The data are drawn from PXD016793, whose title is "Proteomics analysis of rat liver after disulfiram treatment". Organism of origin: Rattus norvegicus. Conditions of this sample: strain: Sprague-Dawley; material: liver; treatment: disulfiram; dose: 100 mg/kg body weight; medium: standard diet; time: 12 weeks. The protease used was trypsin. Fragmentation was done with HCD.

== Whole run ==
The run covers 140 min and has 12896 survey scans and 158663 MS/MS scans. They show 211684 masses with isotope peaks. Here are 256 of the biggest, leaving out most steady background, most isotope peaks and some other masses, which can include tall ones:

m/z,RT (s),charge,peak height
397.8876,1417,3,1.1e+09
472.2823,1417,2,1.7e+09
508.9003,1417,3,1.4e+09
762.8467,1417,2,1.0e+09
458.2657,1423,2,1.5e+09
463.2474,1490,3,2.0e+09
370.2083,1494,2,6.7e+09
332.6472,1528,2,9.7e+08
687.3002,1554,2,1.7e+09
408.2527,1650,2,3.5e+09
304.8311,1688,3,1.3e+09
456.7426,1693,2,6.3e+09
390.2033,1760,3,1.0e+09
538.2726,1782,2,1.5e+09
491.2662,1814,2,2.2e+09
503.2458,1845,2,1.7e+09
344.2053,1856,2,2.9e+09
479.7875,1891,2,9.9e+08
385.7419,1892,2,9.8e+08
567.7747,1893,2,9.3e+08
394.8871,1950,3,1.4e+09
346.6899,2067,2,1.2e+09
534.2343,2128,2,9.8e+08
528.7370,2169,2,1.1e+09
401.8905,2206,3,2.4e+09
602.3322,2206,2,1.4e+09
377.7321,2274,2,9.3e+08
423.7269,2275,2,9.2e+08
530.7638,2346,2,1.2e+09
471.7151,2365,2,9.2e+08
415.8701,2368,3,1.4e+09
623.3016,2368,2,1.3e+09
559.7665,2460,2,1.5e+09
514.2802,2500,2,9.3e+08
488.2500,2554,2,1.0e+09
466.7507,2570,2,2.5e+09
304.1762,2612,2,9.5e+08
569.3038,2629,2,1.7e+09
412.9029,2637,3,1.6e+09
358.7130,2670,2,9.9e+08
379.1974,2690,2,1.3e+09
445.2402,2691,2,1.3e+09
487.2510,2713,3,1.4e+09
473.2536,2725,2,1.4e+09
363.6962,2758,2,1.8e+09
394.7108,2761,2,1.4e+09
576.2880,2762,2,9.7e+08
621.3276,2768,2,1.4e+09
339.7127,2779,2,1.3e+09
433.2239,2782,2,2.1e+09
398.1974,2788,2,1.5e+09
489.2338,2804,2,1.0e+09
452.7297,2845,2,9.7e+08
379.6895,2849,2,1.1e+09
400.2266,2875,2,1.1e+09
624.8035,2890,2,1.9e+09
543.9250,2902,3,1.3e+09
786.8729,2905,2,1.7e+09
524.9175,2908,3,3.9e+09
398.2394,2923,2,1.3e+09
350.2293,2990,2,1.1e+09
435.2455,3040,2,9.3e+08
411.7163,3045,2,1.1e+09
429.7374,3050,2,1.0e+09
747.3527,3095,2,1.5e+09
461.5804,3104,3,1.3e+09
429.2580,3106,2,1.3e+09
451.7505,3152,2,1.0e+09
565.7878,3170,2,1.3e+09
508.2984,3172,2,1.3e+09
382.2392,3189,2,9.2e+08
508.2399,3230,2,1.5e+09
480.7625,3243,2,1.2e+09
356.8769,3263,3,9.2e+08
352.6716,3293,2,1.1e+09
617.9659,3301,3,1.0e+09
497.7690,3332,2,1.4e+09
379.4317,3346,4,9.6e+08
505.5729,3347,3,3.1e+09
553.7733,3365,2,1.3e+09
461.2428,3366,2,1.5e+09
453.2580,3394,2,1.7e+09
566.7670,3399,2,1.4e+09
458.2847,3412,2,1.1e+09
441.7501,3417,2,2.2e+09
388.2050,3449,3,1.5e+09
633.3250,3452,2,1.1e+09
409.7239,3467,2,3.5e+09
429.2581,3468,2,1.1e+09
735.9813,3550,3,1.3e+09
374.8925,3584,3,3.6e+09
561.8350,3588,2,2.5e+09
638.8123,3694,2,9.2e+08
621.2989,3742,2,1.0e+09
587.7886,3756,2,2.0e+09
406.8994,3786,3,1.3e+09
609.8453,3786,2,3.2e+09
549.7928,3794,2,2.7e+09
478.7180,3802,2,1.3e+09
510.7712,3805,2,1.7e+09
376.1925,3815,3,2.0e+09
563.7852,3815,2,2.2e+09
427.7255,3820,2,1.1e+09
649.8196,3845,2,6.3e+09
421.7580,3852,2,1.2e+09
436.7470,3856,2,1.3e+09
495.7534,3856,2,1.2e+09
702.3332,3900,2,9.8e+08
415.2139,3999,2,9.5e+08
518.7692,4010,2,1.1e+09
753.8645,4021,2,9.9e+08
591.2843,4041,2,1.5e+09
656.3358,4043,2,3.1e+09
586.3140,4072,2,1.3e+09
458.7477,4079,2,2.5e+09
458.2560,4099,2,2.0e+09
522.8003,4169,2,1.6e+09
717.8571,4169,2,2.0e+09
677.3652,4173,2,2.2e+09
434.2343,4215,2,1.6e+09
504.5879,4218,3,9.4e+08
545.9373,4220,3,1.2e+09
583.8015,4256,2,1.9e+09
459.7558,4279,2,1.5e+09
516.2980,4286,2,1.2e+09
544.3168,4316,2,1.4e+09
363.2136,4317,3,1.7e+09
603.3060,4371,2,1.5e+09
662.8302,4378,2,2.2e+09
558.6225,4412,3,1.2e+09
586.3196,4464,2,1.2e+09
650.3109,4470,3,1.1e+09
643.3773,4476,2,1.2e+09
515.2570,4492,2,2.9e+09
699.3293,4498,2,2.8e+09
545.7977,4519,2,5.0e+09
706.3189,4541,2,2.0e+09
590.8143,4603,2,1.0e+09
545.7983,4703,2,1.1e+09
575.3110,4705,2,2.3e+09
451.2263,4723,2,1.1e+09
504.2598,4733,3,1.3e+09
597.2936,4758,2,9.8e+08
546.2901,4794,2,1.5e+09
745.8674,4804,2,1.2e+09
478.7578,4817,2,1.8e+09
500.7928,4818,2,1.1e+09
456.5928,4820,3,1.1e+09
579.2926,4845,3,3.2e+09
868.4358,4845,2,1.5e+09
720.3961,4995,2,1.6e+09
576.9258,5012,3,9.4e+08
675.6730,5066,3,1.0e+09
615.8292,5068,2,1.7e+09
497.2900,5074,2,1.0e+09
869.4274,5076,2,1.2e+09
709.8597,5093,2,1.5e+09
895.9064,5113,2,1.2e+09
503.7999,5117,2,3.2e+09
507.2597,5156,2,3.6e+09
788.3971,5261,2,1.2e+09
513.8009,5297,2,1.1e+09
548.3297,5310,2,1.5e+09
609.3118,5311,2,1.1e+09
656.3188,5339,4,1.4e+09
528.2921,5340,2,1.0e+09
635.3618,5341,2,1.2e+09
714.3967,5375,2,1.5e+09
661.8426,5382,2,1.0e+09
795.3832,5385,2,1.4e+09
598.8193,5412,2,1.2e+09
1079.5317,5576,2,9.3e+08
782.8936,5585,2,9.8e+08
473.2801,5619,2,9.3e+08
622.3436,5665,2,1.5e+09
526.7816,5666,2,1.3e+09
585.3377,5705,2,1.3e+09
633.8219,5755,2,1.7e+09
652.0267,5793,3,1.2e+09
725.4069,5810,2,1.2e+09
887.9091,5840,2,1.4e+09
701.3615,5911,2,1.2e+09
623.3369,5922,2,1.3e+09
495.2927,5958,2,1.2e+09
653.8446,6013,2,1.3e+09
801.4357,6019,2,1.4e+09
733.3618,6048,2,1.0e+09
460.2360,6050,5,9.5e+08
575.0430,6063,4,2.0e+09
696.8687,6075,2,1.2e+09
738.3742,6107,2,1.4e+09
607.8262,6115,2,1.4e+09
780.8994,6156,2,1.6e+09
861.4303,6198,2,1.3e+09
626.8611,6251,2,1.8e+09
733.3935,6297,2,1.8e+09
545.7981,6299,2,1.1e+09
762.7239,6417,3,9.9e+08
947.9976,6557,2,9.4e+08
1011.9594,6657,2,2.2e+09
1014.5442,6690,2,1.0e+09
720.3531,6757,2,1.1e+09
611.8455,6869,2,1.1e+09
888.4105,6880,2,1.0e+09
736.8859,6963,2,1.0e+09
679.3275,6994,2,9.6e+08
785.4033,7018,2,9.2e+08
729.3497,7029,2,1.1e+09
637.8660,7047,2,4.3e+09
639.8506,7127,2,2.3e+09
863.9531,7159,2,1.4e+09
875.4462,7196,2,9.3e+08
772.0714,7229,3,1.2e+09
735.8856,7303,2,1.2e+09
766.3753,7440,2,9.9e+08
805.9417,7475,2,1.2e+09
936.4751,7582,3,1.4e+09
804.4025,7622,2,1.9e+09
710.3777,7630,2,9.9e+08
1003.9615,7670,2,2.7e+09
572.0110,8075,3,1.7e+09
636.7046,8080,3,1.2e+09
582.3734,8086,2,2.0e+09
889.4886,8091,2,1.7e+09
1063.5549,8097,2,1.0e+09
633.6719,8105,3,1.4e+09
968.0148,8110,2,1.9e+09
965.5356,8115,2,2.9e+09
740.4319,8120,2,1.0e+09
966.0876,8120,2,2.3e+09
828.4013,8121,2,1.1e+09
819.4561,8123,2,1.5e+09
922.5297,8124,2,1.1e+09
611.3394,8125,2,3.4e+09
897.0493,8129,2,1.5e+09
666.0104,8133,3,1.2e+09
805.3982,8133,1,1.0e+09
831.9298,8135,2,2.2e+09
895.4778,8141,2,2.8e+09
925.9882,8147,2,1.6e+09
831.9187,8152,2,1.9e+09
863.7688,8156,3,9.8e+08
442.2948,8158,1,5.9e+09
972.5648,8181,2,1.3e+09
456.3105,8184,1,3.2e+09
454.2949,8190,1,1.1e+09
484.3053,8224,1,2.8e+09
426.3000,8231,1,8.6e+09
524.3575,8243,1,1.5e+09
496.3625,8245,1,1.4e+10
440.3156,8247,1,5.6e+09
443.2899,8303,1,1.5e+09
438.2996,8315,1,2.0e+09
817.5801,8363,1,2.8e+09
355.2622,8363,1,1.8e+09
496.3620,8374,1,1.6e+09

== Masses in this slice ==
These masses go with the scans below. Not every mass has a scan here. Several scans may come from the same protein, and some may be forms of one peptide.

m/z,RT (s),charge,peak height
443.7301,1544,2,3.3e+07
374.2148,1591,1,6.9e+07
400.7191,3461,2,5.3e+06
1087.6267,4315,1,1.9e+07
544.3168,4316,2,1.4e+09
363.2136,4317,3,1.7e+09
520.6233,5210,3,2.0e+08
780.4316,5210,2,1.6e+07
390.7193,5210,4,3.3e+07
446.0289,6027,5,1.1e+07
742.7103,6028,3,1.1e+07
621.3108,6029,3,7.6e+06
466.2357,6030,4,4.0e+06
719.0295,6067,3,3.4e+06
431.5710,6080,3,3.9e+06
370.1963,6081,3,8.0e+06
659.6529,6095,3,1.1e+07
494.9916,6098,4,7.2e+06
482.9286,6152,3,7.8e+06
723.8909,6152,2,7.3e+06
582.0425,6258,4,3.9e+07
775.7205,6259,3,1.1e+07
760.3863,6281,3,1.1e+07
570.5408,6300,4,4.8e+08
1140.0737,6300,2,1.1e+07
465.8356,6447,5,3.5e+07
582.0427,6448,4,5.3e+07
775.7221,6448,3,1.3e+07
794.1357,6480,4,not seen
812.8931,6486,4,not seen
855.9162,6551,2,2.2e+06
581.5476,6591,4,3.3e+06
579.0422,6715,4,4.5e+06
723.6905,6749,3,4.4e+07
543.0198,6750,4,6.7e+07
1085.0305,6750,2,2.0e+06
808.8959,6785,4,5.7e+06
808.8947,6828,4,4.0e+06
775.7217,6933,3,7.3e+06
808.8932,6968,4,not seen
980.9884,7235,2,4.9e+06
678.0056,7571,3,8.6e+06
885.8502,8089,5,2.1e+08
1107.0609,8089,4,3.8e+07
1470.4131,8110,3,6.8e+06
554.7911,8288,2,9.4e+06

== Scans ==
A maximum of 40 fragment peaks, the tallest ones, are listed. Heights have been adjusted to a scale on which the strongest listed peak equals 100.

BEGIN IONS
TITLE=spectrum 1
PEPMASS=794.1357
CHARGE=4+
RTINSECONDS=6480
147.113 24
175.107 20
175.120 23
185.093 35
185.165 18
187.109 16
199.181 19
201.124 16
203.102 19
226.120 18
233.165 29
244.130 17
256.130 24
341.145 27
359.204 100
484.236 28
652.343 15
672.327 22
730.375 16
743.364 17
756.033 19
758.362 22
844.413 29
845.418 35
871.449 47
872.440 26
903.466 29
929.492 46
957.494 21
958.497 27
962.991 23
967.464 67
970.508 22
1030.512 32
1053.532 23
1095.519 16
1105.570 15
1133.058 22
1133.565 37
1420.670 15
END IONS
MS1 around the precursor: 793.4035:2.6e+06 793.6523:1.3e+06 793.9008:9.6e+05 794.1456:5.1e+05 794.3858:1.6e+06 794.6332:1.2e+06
Candidate sequences:
* FLSHC(cam)LLVTLAC(cam)HHPGDFTPAM(ox)HASLD(-h2o)K | 0.35
Protein: Hemoglobin subunit alpha-1/2 (Hba1, P01946) (or a close relative), if the peptide is right
Peak identities:
y1	147.113
y2-H2O	226.120
a2	233.165
y2	244.130
y9++	484.236
y6	652.343
b6	758.362
b14++	845.418
b7	871.449
y9-CH4SO	903.466
y9	967.464
b8	970.508

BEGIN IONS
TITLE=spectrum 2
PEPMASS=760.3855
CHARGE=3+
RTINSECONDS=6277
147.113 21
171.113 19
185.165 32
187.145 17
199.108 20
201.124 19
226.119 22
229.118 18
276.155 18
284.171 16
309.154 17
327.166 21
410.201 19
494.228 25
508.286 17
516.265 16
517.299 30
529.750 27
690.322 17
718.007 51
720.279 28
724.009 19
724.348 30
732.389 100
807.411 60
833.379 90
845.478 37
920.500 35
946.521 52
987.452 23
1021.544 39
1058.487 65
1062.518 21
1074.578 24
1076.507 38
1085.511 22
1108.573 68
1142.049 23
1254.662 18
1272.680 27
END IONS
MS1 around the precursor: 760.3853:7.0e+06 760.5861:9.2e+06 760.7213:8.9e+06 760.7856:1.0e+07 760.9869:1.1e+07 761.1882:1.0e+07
Candidate sequences:
* AADHVED(-h2o)LPGALSTLSDLHAHK | 0.20
* AAD(-h2o)HVEDLPGALSTLSDLHAHK | 0.10
* AADHVE(-h2o)DLPGALSTLSDLHAHK | 0.05
Localization is not certain.
Protein: Hemoglobin subunit alpha-1/2 (Hba1, P01946) (or a close relative), if the peptide is right
Peak identities under the best match:
y1	147.113
int(PGA)	226.119
y2	284.171
b11++	529.750
y7	807.411
b8	833.379
y8	920.500
b10	987.452
y9	1021.544
b11	1058.487
y10	1108.573

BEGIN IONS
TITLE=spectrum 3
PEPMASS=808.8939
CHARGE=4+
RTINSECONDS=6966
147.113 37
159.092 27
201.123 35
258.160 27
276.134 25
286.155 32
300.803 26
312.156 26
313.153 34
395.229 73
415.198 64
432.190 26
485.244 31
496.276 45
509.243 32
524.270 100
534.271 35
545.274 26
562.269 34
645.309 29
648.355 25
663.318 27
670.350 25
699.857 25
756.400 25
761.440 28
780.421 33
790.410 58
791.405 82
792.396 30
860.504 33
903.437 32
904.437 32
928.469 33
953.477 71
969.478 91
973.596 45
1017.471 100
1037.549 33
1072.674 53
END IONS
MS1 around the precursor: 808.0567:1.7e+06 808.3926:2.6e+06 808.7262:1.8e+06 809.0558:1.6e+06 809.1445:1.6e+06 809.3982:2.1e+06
Candidate sequences:
* FLSH(cam)C(cam)LLVTLAC(cam)HHPGDFTPAMHASLDK | 0.25
* (cam)-FLSHC(cam)LLVTLAC(cam)HHPGDFTPAMHASLDK | 0.10
Localization is not certain.
Protein: Hemoglobin subunit alpha-1/2 (Hba1, P01946) (or a close relative), if the peptide is right
Peak identities under the best match:
y1	147.113
y9++	485.244
y6	670.350
b7	928.469
y9	969.478

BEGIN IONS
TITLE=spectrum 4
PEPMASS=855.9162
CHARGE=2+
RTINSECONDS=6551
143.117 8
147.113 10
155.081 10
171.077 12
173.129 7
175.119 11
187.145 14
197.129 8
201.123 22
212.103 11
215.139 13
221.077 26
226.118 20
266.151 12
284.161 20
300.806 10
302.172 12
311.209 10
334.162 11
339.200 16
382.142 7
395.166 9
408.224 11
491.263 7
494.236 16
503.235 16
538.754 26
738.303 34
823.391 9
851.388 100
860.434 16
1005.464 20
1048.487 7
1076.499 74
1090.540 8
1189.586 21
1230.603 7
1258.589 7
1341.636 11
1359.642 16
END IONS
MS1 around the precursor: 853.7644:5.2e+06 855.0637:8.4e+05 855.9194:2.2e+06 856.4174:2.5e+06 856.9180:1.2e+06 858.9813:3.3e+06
Candidate sequences:
* AADHVEDLPGALSTLSD | 0.99
Protein: Hemoglobin subunit alpha-1/2 (Hba1, P01946) (or a close relative)
Peak identities:
int(PG)	155.081
int(LS-CO)	173.129
int(TL-CO)	187.145
int(TL-H2O)	197.129
int(LS)	201.123
int(TL)	215.139
y2	221.077
int(PGA)	226.118
int(LST-H2O)	284.161
int(LST)	302.172
y3	334.162
int(LPGA)	339.200
b4	395.166
b5	494.236
b10++	503.235
b11++	538.754
b7	738.303
a8	823.391
b8	851.388
y9	860.434
b10	1005.464
b11	1076.499
b12	1189.586
b14-H2O	1359.642

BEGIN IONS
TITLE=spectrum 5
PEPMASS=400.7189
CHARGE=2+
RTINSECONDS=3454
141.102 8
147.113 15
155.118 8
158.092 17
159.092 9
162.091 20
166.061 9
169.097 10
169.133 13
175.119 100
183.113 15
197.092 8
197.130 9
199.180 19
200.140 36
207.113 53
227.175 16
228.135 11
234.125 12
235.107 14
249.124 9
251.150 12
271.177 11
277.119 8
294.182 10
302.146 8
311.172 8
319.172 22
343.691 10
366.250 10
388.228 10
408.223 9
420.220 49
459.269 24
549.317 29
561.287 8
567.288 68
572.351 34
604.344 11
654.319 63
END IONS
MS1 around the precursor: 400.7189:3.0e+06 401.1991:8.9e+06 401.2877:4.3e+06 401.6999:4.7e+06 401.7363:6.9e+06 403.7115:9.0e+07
Candidate sequences:
* VD(-h2o)PVNFK | 0.90
Protein: Hemoglobin subunit alpha-1/2 (Hba1, P01946) (or a close relative)
Peak identities:
y1	147.113
a2	169.097
b2	197.092
y2	294.182
y3	408.223
y5	604.344
b6	654.319

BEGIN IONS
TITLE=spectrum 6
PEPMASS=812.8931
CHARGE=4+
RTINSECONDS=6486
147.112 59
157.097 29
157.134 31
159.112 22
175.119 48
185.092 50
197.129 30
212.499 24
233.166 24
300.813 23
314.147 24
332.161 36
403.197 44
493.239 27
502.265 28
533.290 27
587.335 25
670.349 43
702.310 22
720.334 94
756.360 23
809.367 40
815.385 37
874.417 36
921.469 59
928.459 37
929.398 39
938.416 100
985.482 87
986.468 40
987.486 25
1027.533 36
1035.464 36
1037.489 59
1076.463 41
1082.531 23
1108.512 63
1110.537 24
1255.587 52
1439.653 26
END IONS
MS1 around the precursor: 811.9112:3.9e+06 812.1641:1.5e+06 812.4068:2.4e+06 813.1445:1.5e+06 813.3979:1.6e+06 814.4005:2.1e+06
Candidate sequences:
* FLSH(cam)C(cam)LLVTLAC(cam)HHPGDFTPAM(ox)HASLDK | 0.25
* (cam)-FLSHC(cam)LLVTLAC(cam)HHPGDFTPAM(ox)HASLDK | 0.10
Localization is not certain.
Protein: Hemoglobin subunit alpha-1/2 (Hba1, P01946) (or a close relative), if the peptide is right
Peak identities under the best match:
y1	147.112
a2	233.166
y9++	493.239
y5	533.290
y6	670.349
b6	815.385
y9-CH4SO	921.469
b7	928.459
y9	985.482
b8	1027.533

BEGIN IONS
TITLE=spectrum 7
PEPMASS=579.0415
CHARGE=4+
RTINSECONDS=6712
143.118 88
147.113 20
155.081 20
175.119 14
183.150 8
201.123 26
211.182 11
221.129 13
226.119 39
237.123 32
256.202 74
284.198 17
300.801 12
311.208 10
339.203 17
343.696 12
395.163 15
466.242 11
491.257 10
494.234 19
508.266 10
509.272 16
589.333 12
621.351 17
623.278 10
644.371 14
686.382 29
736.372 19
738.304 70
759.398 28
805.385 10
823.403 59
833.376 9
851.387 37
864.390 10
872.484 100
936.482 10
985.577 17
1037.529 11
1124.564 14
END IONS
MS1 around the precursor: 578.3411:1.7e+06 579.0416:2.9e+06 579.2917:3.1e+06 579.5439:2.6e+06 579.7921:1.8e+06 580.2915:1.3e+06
Candidate sequences:
* AADHVEDLPGALSTLSDLH(ox)AHK | 0.35
* AADHVEDLPGALSTLSDLHAH(ox)K | 0.35
Localization is not certain.
Protein: Hemoglobin subunit alpha-1/2 (Hba1, P01946) (or a close relative), if the peptide is right
Peak identities under the best match:
y1	147.113
int(PGA)	226.119
int(LPGA)	339.203
b4	395.163
a5	466.242
b5	494.234
y4	508.266
y5	621.351
b6	623.278
y6	736.372
b7	738.304
y7-H2O	805.385
y7	823.403
b8-H2O	833.376
b8	851.387
y8	936.482
y9	1037.529
y10	1124.564

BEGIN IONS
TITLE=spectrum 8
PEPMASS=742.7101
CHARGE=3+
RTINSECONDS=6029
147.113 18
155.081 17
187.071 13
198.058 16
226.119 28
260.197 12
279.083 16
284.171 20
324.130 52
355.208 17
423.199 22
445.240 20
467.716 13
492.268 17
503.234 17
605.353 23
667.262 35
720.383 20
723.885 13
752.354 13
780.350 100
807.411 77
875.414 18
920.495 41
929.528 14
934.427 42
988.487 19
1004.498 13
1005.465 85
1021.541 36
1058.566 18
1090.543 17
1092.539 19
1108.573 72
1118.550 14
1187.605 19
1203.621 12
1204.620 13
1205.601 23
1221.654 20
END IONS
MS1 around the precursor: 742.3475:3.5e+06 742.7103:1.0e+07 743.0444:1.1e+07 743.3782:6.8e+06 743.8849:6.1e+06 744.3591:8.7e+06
Candidate sequences:
* ADHVEDLPGALSTLSDLHAHK | 0.99
Protein: Hemoglobin subunit alpha-1/2 (Hba1, P01946) (or a close relative)
Peak identities:
y1	147.113
int(PG)	155.081
b2	187.071
int(PGA)	226.119
y2	284.171
b3	324.130
y3	355.208
b4	423.199
b9++	467.716
y4	492.268
b10++	503.234
y5	605.353
b6	667.262
y6	720.383
y14++	723.885
a7	752.354
b7	780.350
y7	807.411
y8	920.495
b9	934.427
b10	1005.465
y9	1021.541
y10	1108.573
b11	1118.550
y11-NH3	1204.620
y11	1221.654

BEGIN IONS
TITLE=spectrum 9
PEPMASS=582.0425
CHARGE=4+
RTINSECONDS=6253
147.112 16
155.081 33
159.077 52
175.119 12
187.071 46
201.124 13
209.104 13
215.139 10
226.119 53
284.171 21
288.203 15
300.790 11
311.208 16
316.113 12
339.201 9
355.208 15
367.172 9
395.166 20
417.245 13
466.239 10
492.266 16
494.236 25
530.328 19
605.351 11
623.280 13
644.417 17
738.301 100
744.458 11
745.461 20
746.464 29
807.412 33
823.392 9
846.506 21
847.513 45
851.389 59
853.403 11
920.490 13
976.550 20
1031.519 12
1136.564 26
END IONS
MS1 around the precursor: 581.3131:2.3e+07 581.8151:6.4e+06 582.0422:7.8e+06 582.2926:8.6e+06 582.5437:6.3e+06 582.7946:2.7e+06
Candidate sequences:
* AADHVEDLPGALST(fo)LSDLHAHK | 0.45
* AADHVEDLPGALS(fo)TLSDLHAHK | 0.45
Localization is not certain.
Protein: Hemoglobin subunit alpha-1/2 (Hba1, P01946) (or a close relative)
Peak identities under the best match:
y1	147.112
int(PG)	155.081
int(AD-CO)	159.077
int(AD)	187.071
int(LS)	201.124
int(HA)	209.104
int(PGA)	226.119
y2	284.171
int(LPGA)	339.201
y3	355.208
a4	367.172
b4	395.166
a5	466.239
y4	492.266
b5	494.236
y5	605.351
b6	623.280
b7	738.301
y7	807.412
a8	823.392
b8	851.389
y8	920.490
y9-H2O	1031.519
y10	1136.564

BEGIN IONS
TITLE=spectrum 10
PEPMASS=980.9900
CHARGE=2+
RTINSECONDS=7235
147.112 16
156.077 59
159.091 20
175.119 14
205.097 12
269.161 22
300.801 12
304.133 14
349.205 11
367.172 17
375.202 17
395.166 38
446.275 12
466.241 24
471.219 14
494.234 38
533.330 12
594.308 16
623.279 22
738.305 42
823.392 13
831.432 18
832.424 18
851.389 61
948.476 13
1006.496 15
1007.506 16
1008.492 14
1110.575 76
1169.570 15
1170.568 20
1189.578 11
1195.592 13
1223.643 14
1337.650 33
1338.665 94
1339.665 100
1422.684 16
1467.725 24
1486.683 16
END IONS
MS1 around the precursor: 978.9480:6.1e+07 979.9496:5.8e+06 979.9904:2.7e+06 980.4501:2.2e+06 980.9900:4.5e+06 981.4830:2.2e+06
Compared with scan 4, this peptide measures about 250.15 Da heavier. Recurring here: scan 4's b4, b5, b7, b8 and b12. Moved by the same mass: that scan's y2 to 471.219 (y4 here), y9 to 1110.575 (y11 here).
Candidate sequences:
* AADHVEDLPGALSTLSDLH | 0.99
Protein: Hemoglobin subunit alpha-1/2 (Hba1, P01946) (or a close relative)
Peak identities:
y1	156.077
y2	269.161
a4	367.172
b4	395.166
a5	466.241
y4	471.219
b5	494.234
b6	623.279
b7	738.305
a8	823.392
b8	851.389
y11	1110.575
b12	1189.578
y12	1223.643
y13	1338.665
y13 13C	1339.665
y14	1467.725

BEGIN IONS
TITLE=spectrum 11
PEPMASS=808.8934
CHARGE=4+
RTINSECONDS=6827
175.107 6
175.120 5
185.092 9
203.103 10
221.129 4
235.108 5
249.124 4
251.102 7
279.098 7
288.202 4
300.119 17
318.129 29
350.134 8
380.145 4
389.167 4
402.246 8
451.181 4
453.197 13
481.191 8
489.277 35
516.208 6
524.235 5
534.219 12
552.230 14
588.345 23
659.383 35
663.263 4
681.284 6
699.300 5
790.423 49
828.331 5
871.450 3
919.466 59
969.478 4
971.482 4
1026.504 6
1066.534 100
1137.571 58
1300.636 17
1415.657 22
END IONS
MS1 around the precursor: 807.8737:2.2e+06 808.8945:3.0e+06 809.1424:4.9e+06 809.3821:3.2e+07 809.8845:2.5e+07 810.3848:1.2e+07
Candidate sequences: no peptide assigned

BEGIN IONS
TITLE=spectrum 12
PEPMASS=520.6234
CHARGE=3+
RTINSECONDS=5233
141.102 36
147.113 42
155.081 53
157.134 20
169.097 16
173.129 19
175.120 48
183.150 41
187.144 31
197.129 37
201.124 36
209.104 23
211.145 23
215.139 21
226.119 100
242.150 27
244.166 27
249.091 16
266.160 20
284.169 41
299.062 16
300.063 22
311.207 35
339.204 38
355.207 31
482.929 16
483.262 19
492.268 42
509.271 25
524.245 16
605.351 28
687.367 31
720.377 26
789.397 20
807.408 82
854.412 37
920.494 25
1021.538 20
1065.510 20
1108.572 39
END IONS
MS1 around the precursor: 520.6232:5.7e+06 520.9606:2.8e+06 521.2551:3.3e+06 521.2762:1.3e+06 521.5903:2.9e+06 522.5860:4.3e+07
Against scan 8, the neutral mass is about 666.26 Da lighter. Recurring here: that scan's y3, y4, y5, y6, y7, y8, y9 and y10. Shifted by that mass: scan 8's b10 to 339.204 (b4 here).
Candidate sequences:
* LPGALSTLSDLHAHK | 0.99
Protein: Hemoglobin subunit alpha-1/2 (Hba1, P01946) (or a close relative)
Peak identities:
y1	147.113
a2	183.150
b2	211.145
int(PGA)	226.119
int(GAL)	242.150
y2-H2O	266.160
y2	284.169
a4	311.207
b4	339.204
y3	355.207
y14+++	482.929
y14+++ 13C	483.262
y4	492.268
y5	605.351
y6	720.377
y7-H2O	789.397
y7	807.408
y8	920.494
y9	1021.538
y10	1108.572

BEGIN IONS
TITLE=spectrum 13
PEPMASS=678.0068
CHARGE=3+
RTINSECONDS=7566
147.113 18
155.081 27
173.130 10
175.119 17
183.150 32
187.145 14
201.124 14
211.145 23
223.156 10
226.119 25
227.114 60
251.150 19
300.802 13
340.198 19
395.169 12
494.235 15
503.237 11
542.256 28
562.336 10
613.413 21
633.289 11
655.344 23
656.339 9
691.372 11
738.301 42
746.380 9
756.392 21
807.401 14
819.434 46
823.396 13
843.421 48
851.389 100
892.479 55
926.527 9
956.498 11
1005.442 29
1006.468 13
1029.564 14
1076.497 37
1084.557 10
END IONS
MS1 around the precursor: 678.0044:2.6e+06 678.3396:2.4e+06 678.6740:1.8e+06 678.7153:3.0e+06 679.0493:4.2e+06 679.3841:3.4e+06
Compared with scan 10, this peptide measures about 71.03 Da heavier. Recurring here: scan 10's b4, b5, b7 and b8. Moved by the same mass: scan 10's y1 to 227.114 (y2 here), y2 to 340.198 (y3 here), y4 to 542.256 (y5 here).
Candidate sequences:
* AADHVEDLPGALSTLSDLHA | 0.99
Protein: Hemoglobin subunit alpha-1/2 (Hba1, P01946) (or a close relative)
Peak identities:
int(PG)	155.081
int(LS-CO)	173.130
int(LP-CO)	183.150
int(LS)	201.124
int(LP)	211.145
int(LH-CO)	223.156
int(PGA)	226.119
y2	227.114
int(LH)	251.150
y3	340.198
b4	395.169
b5	494.235
b10++	503.237
y5	542.256
y6	655.344
b7	738.301
y7	756.392
y16++	819.434
a8	823.396
y8	843.421
b8	851.389
y9	956.498
b11	1076.497
y11	1084.557

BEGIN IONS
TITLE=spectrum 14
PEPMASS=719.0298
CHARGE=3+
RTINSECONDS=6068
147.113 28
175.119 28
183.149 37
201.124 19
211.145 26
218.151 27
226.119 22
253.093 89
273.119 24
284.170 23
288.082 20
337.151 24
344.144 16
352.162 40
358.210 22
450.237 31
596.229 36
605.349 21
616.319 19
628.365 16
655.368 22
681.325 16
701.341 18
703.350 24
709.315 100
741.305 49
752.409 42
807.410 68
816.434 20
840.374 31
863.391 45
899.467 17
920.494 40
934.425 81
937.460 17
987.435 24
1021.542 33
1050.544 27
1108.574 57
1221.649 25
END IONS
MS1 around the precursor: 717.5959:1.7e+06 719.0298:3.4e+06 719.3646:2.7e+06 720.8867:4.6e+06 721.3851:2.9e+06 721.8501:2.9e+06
Relative to scan 8, this peptide measures about 71.04 Da lighter. The peaks in common include that scan's y1, y2, y5, y7, y8, y9, y10 and y11. Shifted by that mass: that scan's b3 to 253.093 (b2 here), b4 to 352.162 (b3 here), b6 to 596.229 (b5 here), b7 to 709.315 (b6 here), b9 to 863.391 (b8 here).
Candidate sequences:
* DHVEDLPGALSTLSDLHAHK | 0.99
Protein: Hemoglobin subunit alpha-1/2 (Hba1, P01946) (or a close relative)
Peak identities:
y1	147.113
int(LP-CO)	183.149
int(LS)	201.124
int(LP)	211.145
int(PGA)	226.119
b2	253.093
y2	284.170
int(VED)	344.144
b3	352.162
b5	596.229
y5	605.349
y6-NH3	703.350
b6	709.315
y7	807.410
b8	863.391
y8	920.494
b9	934.425
y9	1021.542
y10	1108.574
y11	1221.649

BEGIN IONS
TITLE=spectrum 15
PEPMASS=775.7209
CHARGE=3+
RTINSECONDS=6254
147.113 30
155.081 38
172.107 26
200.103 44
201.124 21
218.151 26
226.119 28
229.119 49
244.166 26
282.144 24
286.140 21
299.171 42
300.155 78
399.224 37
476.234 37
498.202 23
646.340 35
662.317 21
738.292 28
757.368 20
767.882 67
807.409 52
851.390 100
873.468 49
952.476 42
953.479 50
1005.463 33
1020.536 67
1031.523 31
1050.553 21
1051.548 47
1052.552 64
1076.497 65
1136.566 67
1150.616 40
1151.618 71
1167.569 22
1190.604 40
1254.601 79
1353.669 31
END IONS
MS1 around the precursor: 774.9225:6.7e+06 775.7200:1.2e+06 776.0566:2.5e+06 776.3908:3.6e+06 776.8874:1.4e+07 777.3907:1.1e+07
Candidate sequences:
* AADHVEDLPGALST(fo)LSDLHAHK | 0.25
* AADHVEDLPGALS(fo)TLSDLHAHK | 0.15
Localization is not certain.
Protein: Hemoglobin subunit alpha-1/2 (Hba1, P01946) (or a close relative), if the peptide is right
Peak identities under the best match:
y1	147.113
int(PGA)	226.119
b7	738.292
y7	807.409
b8	851.390
b10	1005.463
y9-H2O	1031.523
b11	1076.497
y10	1136.566

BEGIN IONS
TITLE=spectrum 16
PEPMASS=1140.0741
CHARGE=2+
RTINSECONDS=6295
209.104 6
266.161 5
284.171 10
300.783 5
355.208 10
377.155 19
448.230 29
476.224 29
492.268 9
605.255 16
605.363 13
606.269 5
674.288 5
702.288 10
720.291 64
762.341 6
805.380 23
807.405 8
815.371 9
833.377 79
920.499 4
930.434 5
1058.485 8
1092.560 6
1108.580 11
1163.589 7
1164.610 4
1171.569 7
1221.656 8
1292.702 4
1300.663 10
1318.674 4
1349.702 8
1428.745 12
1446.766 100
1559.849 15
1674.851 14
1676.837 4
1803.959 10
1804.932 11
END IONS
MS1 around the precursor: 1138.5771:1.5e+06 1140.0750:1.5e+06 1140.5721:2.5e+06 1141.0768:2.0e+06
Relative to scan 8, the neutral mass is about 53.03 Da heavier. Shared peaks include scan 8's y2, y3, y4, y7, y8, y10 and y11. Moved by the same mass: scan 8's b3 to 377.155 (b4 here), b4 to 476.224 (b5 here), b6 to 720.291 (b7 here), b7 to 833.377 (b8 here), b10 to 1058.485 (b11 here).
Candidate sequences:
* AAD(-h2o)HVEDLPGALSTLSDLHAHK | 0.85
Protein: Hemoglobin subunit alpha-1/2 (Hba1, P01946) (or a close relative)
Peak identities:
int(HA)	209.104
y2-H2O	266.161
y2	284.171
y3	355.208
b4	377.155
a5	448.230
b5	476.224
y4	492.268
b7-H2O	702.288
b7	720.291
a8	805.380
y7	807.405
b8-H2O	815.371
b8	833.377
y8	920.499
b9	930.434
b11	1058.485
y10	1108.580
b12	1171.569
y11	1221.656
y12	1292.702
y13	1349.702
y14-H2O	1428.745
y14	1446.766
y15	1559.849
y16	1674.851

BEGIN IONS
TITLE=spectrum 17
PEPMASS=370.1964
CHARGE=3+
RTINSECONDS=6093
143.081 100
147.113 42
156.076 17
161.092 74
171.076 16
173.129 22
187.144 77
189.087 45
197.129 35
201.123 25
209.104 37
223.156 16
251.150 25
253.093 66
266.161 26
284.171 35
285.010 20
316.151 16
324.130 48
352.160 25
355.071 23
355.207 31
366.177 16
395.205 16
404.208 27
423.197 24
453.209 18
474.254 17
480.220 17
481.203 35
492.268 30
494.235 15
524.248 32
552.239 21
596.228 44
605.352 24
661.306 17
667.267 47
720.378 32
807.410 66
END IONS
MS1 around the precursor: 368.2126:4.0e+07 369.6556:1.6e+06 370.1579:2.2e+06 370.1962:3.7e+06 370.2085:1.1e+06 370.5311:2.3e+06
Against scan 12, the neutral mass is about 451.28 Da lighter. The peaks in common include that scan's y1, y2, y3, y4, y5, y6 and y7.
Candidate sequences:
* STLSDLHAHK | 0.99
Protein: Hemoglobin subunit alpha-1/2 (Hba1, P01946) (or a close relative)
Peak identities:
y1	147.113
a2	161.092
b2-H2O	171.076
b2	189.087
y2-H2O	266.161
y2	284.171
int(LSD)	316.151
y3	355.207
int(DLH)	366.177
y7-H2O++	395.205
y7++	404.208
int(SDLH)	453.209
y4-H2O	474.254
y4	492.268
y5	605.352
y6	720.378
y7	807.410

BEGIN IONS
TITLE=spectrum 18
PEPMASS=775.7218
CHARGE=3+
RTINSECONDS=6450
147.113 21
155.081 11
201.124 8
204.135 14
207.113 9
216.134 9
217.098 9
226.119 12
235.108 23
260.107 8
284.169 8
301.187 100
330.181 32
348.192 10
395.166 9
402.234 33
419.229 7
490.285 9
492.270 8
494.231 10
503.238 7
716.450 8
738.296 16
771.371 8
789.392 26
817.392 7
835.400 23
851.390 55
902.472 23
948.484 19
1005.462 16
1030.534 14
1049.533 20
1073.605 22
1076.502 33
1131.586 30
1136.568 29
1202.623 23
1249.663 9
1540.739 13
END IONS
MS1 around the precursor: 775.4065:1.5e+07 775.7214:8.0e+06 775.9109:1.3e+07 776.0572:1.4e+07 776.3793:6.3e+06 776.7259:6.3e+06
Relative to scan 8, the neutral mass is about 99.04 Da heavier. Recurring here: scan 8's y1, y2 and y4.
Candidate sequences:
* AADHVEDLPGALSTLS(fo)DLHAHK | 0.85
Protein: Hemoglobin subunit alpha-1/2 (Hba1, P01946) (or a close relative)
Peak identities:
y1	147.113
int(PGA)	226.119
y2	284.169
b4	395.166
y4	492.270
b5	494.231
b10++	503.238
b7	738.296
y7-H2O	817.392
y7	835.400
b8	851.390
y8	948.484
b10	1005.462
y9	1049.533
b11	1076.502
y10	1136.568
y11	1249.663

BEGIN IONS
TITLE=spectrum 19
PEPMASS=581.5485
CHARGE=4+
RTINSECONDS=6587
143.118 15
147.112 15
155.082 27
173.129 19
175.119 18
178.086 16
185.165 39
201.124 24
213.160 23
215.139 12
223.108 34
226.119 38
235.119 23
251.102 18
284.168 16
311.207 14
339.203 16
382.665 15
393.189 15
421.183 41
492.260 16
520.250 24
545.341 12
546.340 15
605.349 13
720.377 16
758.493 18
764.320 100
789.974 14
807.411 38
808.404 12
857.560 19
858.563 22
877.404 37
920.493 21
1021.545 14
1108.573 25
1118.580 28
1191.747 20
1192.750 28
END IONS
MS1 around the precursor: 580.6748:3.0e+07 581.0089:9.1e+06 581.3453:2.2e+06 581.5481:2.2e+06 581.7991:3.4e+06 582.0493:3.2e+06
Relative to scan 18, the neutral mass is about 1.98 Da lighter. Recurring here: scan 18's y1, y2 and y4.
Candidate sequences:
* (+26)-AADHVEDLPGALSTLSDLHAHK | 0.85
Protein: Hemoglobin subunit alpha-1/2 (Hba1, P01946) (or a close relative)
Peak identities:
y1	147.112
int(PG)	155.082
int(LS-CO)	173.129
int(LS)	201.124
int(TL)	215.139
int(PGA)	226.119
y2	284.168
int(LPGA)	339.203
b7++	382.665
a4	393.189
b4	421.183
y4	492.260
b5	520.250
y5	605.349
y6	720.377
b7	764.320
y7	807.411
b8	877.404
y8	920.493
y9	1021.545
y10	1108.573

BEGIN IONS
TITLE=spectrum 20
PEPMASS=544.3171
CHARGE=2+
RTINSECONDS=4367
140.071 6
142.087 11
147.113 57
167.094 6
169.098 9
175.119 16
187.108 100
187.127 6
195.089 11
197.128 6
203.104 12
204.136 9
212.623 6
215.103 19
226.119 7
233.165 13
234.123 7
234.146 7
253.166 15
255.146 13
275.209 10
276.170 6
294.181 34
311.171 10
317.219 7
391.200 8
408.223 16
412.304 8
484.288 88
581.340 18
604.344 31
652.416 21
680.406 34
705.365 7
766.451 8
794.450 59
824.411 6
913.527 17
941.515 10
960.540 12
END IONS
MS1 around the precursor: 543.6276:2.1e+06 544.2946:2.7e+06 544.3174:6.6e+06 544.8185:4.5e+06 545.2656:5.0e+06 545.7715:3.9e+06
Relative to scan 5, the neutral mass is about 287.20 Da heavier. Shared peaks include scan 5's y1, y2, y3 and y5. Moved by the same mass: that scan's b2 to 484.288 (b4 here), b6 to 941.515 (b8 here).
Candidate sequences:
* LRVDPVNFK | 0.99
Protein: Hemoglobin subunit alpha-1/2 (Hba1, P01946) (or a close relative)
Peak identities:
y1	147.113
int(VD-CO)	187.108
int(PV)	197.128
int(VD)	215.103
b2-NH3	253.166
y2-H2O	276.170
y2	294.181
int(PVN)	311.171
y3-NH3	391.200
y3	408.223
b4	484.288
b5	581.340
y5	604.344
a6	652.416
b6	680.406
a7	766.451
b7	794.450
a8	913.527
b8	941.515

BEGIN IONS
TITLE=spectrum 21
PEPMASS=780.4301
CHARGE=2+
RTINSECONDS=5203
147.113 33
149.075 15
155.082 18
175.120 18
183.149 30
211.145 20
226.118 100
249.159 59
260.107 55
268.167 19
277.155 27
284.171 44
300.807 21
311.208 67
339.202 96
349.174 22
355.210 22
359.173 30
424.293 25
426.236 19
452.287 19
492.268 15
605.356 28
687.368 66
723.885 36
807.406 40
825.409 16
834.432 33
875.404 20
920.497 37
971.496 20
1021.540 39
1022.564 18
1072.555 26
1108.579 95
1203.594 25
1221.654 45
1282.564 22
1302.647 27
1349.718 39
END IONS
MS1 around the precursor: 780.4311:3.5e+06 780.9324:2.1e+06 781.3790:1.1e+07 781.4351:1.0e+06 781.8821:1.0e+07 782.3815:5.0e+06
Same neutral mass as scan 12, at another charge and at about the same time. Recurring here: that scan's y2, y3, y4, y5, y7, y8, y9 and y10.
Candidate sequences:
* LPGALSTLSDLHAHK | 0.99
Protein: Hemoglobin subunit alpha-1/2 (Hba1, P01946) (or a close relative)
Peak identities:
y1	147.113
int(PG)	155.082
a2	183.149
b2	211.145
int(PGA)	226.118
b3	268.167
y2	284.171
a4	311.208
b4	339.202
y3	355.210
a5	424.293
int(PGALS)	426.236
b5	452.287
y4	492.268
y5	605.356
y14++	723.885
y7	807.406
y8	920.497
y9	1021.540
y10	1108.579
y11	1221.654
y13	1349.718

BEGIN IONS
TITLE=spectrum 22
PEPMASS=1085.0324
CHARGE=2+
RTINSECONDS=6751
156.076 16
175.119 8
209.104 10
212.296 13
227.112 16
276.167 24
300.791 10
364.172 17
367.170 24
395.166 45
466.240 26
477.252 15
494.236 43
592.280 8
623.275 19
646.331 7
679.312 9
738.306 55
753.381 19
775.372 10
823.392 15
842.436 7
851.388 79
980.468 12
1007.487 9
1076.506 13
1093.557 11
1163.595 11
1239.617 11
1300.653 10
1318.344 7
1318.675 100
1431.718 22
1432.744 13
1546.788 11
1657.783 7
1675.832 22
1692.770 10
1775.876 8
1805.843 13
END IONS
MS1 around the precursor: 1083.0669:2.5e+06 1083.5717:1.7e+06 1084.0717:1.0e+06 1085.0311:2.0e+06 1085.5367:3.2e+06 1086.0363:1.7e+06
Relative to scan 13, this peptide measures about 137.05 Da heavier. The peaks in common include that scan's b4, b5, b7, b8 and b11. Shifted by that mass: that scan's y2 to 364.172 (y3 here), y3 to 477.252 (y4 here), y5 to 679.312 (y6 here), y8 to 980.468 (y9 here), y9 to 1093.557 (y10 here).
Candidate sequences:
* AADHVEDLPGALSTLSDLHAH | 0.99
Protein: Hemoglobin subunit alpha-1/2 (Hba1, P01946) (or a close relative)
Peak identities:
y1	156.076
y2-H2O	209.104
y2	227.112
y3	364.172
a4	367.170
b4	395.166
a5	466.240
y4	477.252
b5	494.236
y5	592.280
b6	623.275
y6	679.312
b7	738.306
a8	823.392
b8	851.388
y9	980.468
b20++	1007.487
b11	1076.506
y10	1093.557
y13-H2O	1300.653
y13	1318.675
y15	1546.788
y16	1675.832

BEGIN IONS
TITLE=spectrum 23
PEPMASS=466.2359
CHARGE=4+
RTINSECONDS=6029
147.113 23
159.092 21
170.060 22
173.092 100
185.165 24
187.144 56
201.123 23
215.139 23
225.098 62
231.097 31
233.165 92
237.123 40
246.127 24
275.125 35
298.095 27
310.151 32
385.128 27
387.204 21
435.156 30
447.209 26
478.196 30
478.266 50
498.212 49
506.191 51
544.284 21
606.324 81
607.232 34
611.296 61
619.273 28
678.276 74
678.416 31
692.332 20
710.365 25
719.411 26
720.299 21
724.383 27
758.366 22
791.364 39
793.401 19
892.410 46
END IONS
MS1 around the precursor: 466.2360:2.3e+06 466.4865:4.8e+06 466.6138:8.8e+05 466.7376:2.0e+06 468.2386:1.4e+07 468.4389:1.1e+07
Candidate sequences:
* FLSHC(cam)LLVTLAC(cam)HHPG | 0.99
Protein: Hemoglobin subunit alpha-1/2 (Hba1, P01946) (or a close relative)
Peak identities:
y2	173.092
a2	233.165
y3	310.151
int(SHC(cam))	385.128
int(C(cam)LL)	387.204
int(C(cam)HH)	435.156
y4	447.209
int(LSHC(cam))	498.212
int(AC(cam)HH)	506.191
y6	678.276
b6	758.366
y7	791.364
y8	892.410

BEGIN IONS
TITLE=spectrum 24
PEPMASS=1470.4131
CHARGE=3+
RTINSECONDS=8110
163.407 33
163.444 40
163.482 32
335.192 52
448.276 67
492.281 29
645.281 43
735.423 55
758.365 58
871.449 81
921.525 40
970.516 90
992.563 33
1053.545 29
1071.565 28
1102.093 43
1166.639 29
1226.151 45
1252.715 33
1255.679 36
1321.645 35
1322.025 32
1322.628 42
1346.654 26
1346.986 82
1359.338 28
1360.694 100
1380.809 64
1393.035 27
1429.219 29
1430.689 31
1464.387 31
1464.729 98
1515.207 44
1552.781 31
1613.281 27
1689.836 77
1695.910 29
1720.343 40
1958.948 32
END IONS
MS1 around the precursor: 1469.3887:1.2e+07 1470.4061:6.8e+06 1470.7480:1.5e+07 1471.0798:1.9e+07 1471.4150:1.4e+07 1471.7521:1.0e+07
Candidate sequences:
* FLSHC(cam)LLVTLAC(cam)HHPGDFTPAMHASLDKFLASVSTVLTSK | 0.90
Protein: Hemoglobin subunit alpha-1/2 (Hba1, P01946) (or a close relative)
Peak identities:
y3	335.192
y4	448.276
b5	645.281
y7	735.423
b6	758.365
b7	871.449
y9	921.525
b8	970.516
y10	992.563
b9-H2O	1053.545
b9	1071.565
y21++	1102.093
b10-H2O	1166.639
y23++	1226.151
y12	1252.715
b11	1255.679
y26++	1360.694
y13	1380.809
y27++	1429.219
parent-NH3+++	1464.729
b27++	1515.207
b13	1552.781
y30++	1613.281
b14	1689.836
b17	1958.948

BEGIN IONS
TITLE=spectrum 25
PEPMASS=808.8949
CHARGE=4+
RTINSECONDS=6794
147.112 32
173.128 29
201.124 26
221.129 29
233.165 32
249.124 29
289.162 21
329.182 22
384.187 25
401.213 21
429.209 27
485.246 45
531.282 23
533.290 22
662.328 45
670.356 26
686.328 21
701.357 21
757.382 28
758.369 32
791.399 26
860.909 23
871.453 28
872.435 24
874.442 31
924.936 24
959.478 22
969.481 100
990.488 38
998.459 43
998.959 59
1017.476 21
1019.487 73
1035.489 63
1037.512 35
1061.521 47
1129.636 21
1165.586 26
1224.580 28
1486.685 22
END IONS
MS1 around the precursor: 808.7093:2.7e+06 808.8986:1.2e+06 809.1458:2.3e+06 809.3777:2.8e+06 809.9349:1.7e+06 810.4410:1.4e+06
Candidate sequences:
* FLSHC(cam)LLVTLAC(cam)HH(cam)PGDFTPAMHASLDK | 0.20
* FLSHC(cam)LLVTLAC(cam)H(cam)HPGDFTPAMHASLDK | 0.20
Localization is not certain.
Protein: Hemoglobin subunit alpha-1/2 (Hba1, P01946) (or a close relative), if the peptide is right
Peak identities under the best match:
y1	147.112
a2	233.165
b4	485.246
y5	533.290
y6	670.356
y13-H2O++	686.328
b6	758.369
b7	871.453
y8	872.435
y9	969.481
y14	1486.685

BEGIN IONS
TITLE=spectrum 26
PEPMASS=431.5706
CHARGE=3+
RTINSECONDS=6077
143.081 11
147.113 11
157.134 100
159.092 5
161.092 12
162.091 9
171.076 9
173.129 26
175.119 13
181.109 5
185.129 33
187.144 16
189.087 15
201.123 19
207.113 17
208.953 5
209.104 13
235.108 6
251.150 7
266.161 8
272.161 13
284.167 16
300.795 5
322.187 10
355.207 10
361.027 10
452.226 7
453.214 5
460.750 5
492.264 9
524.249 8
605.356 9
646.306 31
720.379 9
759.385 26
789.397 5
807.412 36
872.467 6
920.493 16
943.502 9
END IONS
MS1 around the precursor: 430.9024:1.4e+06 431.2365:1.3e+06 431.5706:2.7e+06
Relative to scan 17, this peptide measures about 184.12 Da heavier. The two peak together, so the shorter may have broken off the longer in the ion source. Recurring here: that scan's y1, y2, y3, y4, y5, y6 and y7.
Candidate sequences:
* ALSTLSDLHAHK | 0.99
Protein: Hemoglobin subunit alpha-1/2 (Hba1, P01946) (or a close relative)
Peak identities:
y1	147.113
a2	157.134
int(ST-CO)	161.092
int(ST-H2O)	171.076
int(LS-CO)	173.129
int(HA-CO)	181.109
b2	185.129
int(ST)	189.087
int(LS)	201.123
int(HA)	209.104
int(LH)	251.150
y2-H2O	266.161
b3	272.161
y2	284.167
int(LHA)	322.187
y3	355.207
y8++	460.750
y4	492.264
y5	605.356
y6	720.379
y7-H2O	789.397
y7	807.412
y8	920.493

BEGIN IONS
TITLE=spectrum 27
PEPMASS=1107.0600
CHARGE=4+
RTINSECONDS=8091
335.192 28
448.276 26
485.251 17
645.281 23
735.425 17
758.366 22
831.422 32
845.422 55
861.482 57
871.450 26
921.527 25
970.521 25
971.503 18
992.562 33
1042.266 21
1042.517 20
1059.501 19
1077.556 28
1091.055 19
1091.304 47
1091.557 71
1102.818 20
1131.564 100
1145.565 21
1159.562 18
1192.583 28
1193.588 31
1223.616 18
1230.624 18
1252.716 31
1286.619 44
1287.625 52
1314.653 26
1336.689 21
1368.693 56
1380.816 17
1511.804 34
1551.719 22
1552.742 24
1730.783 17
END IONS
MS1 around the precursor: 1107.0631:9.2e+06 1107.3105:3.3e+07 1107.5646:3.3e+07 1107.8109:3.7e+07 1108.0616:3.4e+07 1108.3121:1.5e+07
Against scan 24, this peptide measures about 15.99 Da heavier. The peaks in common include scan 24's b8, y3, y4, y7, y9, y10, y12 and y13. Moved by the same mass, divided by the ion's charge: scan 24's y26++ to 1368.693.
Candidate sequences:
* FLSHC(cam)LLVTLAC(cam)HHPGDFTPAM(ox)HASLDKFLASVSTVLTSK | 0.90
Protein: Hemoglobin subunit alpha-1/2 (Hba1, P01946) (or a close relative)
Peak identities:
y3	335.192
y4	448.276
b4	485.251
b5	645.281
y7	735.425
b6	758.366
b14++	845.422
b7	871.450
y9	921.527
b8	970.521
y10	992.562
parent-CH4SO++++	1091.055
parent-CH4SO++++ 13C	1091.304
parent-CH4SO++++ 13C2	1091.557
y12	1252.716
y26++	1368.693
y13	1380.816

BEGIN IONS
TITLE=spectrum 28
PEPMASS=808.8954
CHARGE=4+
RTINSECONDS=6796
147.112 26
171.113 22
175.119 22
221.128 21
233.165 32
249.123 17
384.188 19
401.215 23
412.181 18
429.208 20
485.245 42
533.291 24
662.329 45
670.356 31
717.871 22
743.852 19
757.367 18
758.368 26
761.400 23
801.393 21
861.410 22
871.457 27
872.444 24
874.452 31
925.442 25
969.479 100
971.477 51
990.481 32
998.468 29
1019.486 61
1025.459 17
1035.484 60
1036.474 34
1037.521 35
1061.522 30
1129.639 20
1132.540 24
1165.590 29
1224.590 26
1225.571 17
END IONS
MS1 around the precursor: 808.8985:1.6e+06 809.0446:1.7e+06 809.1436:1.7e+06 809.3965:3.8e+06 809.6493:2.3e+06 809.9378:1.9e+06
Candidate sequences:
* FLSHC(cam)LLVTLAC(cam)HH(cam)PGDFTPAMHASLDK | 0.20
* FLSHC(cam)LLVTLAC(cam)H(cam)HPGDFTPAMHASLDK | 0.20
Localization is not certain.
Protein: Hemoglobin subunit alpha-1/2 (Hba1, P01946) (or a close relative), if the peptide is right
Peak identities under the best match:
y1	147.112
a2	233.165
b4	485.245
y5	533.291
y6	670.356
y14++	743.852
b6	758.368
y7	801.393
b7	871.457
y8	872.444
y9	969.479
b19++	1132.540

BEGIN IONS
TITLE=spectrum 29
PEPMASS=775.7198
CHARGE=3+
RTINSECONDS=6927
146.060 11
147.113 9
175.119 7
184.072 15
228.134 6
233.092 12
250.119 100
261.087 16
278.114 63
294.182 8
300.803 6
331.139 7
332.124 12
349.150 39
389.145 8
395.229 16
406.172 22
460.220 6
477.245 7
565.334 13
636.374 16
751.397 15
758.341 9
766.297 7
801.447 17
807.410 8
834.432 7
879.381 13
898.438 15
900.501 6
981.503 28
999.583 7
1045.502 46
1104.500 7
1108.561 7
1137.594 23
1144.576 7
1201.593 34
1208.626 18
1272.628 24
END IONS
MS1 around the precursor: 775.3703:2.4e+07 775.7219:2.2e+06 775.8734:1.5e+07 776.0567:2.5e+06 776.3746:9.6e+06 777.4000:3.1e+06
Candidate sequences: no reliable match

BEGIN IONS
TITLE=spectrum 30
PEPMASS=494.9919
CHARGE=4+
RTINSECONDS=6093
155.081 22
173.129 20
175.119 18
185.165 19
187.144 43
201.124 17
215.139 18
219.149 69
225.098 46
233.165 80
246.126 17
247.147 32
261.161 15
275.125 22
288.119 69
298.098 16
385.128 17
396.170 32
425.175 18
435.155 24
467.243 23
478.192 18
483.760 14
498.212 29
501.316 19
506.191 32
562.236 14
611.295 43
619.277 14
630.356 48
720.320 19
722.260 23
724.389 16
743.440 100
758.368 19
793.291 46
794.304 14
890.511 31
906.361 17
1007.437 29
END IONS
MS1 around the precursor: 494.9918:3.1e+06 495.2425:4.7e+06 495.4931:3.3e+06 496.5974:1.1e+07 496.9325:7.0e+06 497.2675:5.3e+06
Relative to scan 23, this peptide measures about 115.02 Da heavier. Shared peaks include scan 23's b6. Moved by the same mass: that scan's y2 to 288.119 (y3 here), y3 to 425.175 (y4 here), y4 to 562.236 (y5 here), y6 to 793.291 (y7 here), y8 to 1007.437 (y9 here).
Candidate sequences:
* FLSHC(cam)LLVTLAC(cam)HHPGD | 0.99
Protein: Hemoglobin subunit alpha-1/2 (Hba1, P01946) (or a close relative)
Peak identities:
a2	233.165
b2	261.161
y3	288.119
int(SHC(cam))	385.128
y4	425.175
int(C(cam)HH)	435.155
b4-H2O	467.243
int(LSHC(cam))	498.212
int(AC(cam)HH)	506.191
y5	562.236
y6	722.260
b6	758.368
y7	793.291
y9	1007.437

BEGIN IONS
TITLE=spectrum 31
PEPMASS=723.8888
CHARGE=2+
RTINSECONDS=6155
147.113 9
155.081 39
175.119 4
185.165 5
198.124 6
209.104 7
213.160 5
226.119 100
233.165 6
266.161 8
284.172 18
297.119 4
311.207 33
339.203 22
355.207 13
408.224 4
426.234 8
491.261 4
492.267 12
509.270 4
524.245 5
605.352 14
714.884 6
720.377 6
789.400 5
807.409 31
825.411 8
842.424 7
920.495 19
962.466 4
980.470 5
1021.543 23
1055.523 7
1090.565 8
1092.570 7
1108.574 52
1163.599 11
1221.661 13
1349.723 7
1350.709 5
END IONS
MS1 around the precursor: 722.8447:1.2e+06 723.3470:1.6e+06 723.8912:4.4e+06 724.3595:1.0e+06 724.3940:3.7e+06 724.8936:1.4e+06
Compared with scan 21, this peptide measures about 113.08 Da lighter. The peaks in common include scan 21's y4, y5, y7, y8, y9, y10, y11 and y13. Moved by the same mass: scan 21's b3 to 155.081 (b2 here), b4 to 226.119 (b3 here), b5 to 339.203 (b4 here).
Candidate sequences:
* PGALSTLSDLHAHK | 0.99
Protein: Hemoglobin subunit alpha-1/2 (Hba1, P01946) (or a close relative)
Peak identities:
y1	147.113
b2	155.081
a3	198.124
int(HA)	209.104
b3	226.119
y2-H2O	266.161
y2	284.172
a4	311.207
b4	339.203
y3	355.207
b5-H2O	408.224
b5	426.234
y4	492.267
b6-H2O	509.270
y5	605.352
parent-H2O++	714.884
y6	720.377
y7-H2O	789.400
y7	807.409
b9	842.424
y8	920.495
y9	1021.543
y10-H2O	1090.565
b11	1092.570
y10	1108.574
b12	1163.599
y11	1221.661
y13	1349.723

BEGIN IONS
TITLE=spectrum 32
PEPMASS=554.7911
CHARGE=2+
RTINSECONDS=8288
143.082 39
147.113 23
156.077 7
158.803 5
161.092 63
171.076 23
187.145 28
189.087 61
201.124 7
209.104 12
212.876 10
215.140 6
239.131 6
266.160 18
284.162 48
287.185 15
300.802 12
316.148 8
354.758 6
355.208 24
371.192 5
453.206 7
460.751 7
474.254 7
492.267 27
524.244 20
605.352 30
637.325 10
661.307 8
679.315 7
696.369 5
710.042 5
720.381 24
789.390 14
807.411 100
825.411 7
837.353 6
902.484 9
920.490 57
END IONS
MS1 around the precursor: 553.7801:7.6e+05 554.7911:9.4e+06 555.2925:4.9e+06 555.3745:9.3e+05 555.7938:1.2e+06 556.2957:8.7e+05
The same neutral mass as scan 17, in a different charge state, but 37 min later. The peaks in common include that scan's b2, y1, y3, y4, y5, y6 and y7.
Candidate sequences:
* STLSDLHAHK | 0.99
Protein: Hemoglobin subunit alpha-1/2 (Hba1, P01946) (or a close relative)
Peak identities:
y1	147.113
a2	161.092
b2-H2O	171.076
int(TL-CO)	187.145
b2	189.087
int(LS)	201.124
int(HA)	209.104
int(TL)	215.140
y2-H2O	266.160
b3-H2O	284.162
int(LSD)	316.148
y3	355.208
b4-H2O	371.192
int(SDLH)	453.206
y8++	460.751
y4-H2O	474.254
y4	492.267
y5	605.352
y6	720.381
y7-H2O	789.390
y7	807.411
b8	825.411
y8-H2O	902.484
y8	920.490

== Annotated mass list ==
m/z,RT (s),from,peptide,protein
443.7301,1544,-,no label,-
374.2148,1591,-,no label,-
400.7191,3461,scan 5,VD(-h2o)PVNFK,Hba1 (or a close relative)
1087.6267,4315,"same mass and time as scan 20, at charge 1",LRVDPVNFK,Hba1 (or a close relative)
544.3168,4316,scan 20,LRVDPVNFK,Hba1 (or a close relative)
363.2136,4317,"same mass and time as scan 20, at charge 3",LRVDPVNFK,Hba1 (or a close relative)
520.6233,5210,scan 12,LPGALSTLSDLHAHK,Hba1 (or a close relative)
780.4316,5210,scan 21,LPGALSTLSDLHAHK,Hba1 (or a close relative)
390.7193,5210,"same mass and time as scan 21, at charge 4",LPGALSTLSDLHAHK,Hba1 (or a close relative)
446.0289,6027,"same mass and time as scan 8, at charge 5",ADHVEDLPGALSTLSDLHAHK,Hba1 (or a close relative)
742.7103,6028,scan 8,ADHVEDLPGALSTLSDLHAHK,Hba1 (or a close relative)
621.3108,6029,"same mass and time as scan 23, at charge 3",FLSHC(cam)LLVTLAC(cam)HHPG,Hba1 (or a close relative)
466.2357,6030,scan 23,FLSHC(cam)LLVTLAC(cam)HHPG,Hba1 (or a close relative)
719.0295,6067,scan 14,DHVEDLPGALSTLSDLHAHK,Hba1 (or a close relative)
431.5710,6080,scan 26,ALSTLSDLHAHK,Hba1 (or a close relative)
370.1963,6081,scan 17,STLSDLHAHK,Hba1 (or a close relative)
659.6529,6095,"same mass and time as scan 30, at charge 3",FLSHC(cam)LLVTLAC(cam)HHPGD,Hba1 (or a close relative)
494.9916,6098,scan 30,FLSHC(cam)LLVTLAC(cam)HHPGD,Hba1 (or a close relative)
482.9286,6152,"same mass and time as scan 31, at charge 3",PGALSTLSDLHAHK,Hba1 (or a close relative)
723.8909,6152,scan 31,PGALSTLSDLHAHK,Hba1 (or a close relative)
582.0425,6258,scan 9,AADHVEDLPGALST(fo)LSDLHAHK (site uncertain),Hba1 (or a close relative)
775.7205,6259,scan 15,AADHVEDLPGALST(fo)LSDLHAHK (only a guess),"Hba1 (or a close relative), if the peptide is right"
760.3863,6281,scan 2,AADHVED(-h2o)LPGALSTLSDLHAHK (only a guess),"Hba1 (or a close relative), if the peptide is right"
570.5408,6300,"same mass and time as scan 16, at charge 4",AAD(-h2o)HVEDLPGALSTLSDLHAHK,Hba1 (or a close relative)
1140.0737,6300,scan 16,AAD(-h2o)HVEDLPGALSTLSDLHAHK,Hba1 (or a close relative)
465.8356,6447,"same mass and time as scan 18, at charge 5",AADHVEDLPGALSTLS(fo)DLHAHK,Hba1 (or a close relative)
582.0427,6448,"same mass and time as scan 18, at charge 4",AADHVEDLPGALSTLS(fo)DLHAHK,Hba1 (or a close relative)
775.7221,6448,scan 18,AADHVEDLPGALSTLS(fo)DLHAHK,Hba1 (or a close relative)
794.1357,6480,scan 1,FLSHC(cam)LLVTLAC(cam)HHPGDFTPAM(ox)HASLD(-h2o)K (only a guess),"Hba1 (or a close relative), if the peptide is right"
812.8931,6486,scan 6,FLSH(cam)C(cam)LLVTLAC(cam)HHPGDFTPAM(ox)HASLDK (only a guess),"Hba1 (or a close relative), if the peptide is right"
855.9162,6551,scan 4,AADHVEDLPGALSTLSD,Hba1 (or a close relative)
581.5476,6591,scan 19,(+26)-AADHVEDLPGALSTLSDLHAHK,Hba1 (or a close relative)
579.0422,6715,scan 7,AADHVEDLPGALSTLSDLH(ox)AHK (only a guess),"Hba1 (or a close relative), if the peptide is right"
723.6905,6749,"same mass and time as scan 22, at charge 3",AADHVEDLPGALSTLSDLHAH,Hba1 (or a close relative)
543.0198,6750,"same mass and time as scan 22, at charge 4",AADHVEDLPGALSTLSDLHAH,Hba1 (or a close relative)
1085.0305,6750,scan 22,AADHVEDLPGALSTLSDLHAH,Hba1 (or a close relative)
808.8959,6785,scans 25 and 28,FLSHC(cam)LLVTLAC(cam)HH(cam)PGDFTPAMHASLDK (only a guess),"Hba1 (or a close relative), if the peptide is right"
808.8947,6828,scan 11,no label,-
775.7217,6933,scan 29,no label,-
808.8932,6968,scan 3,FLSH(cam)C(cam)LLVTLAC(cam)HHPGDFTPAMHASLDK (only a guess),"Hba1 (or a close relative), if the peptide is right"
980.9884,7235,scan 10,AADHVEDLPGALSTLSDLH,Hba1 (or a close relative)
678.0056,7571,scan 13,AADHVEDLPGALSTLSDLHA,Hba1 (or a close relative)
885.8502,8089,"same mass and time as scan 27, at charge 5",FLSHC(cam)LLVTLAC(cam)HHPGDFTPAM(ox)HASLDKFLASVSTVLTSK,Hba1 (or a close relative)
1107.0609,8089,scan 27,FLSHC(cam)LLVTLAC(cam)HHPGDFTPAM(ox)HASLDKFLASVSTVLTSK,Hba1 (or a close relative)
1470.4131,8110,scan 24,FLSHC(cam)LLVTLAC(cam)HHPGDFTPAMHASLDKFLASVSTVLTSK,Hba1 (or a close relative)
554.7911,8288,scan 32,STLSDLHAHK,Hba1 (or a close relative)

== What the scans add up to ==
- Scans 4, 5, 8, 9, 10, 12, 13, 14, 16, 17, 18, 19, 20, 21, 22, 23, 24, 26, 27, 30, 31 and 32: 16 peptides of Hemoglobin subunit alpha-1/2 (Hba1, P01946). These scans cover residues 70-140 of its 142 residues. Scans 1, 2, 3, 6, 7, 15, 25 and 28 may belong here too.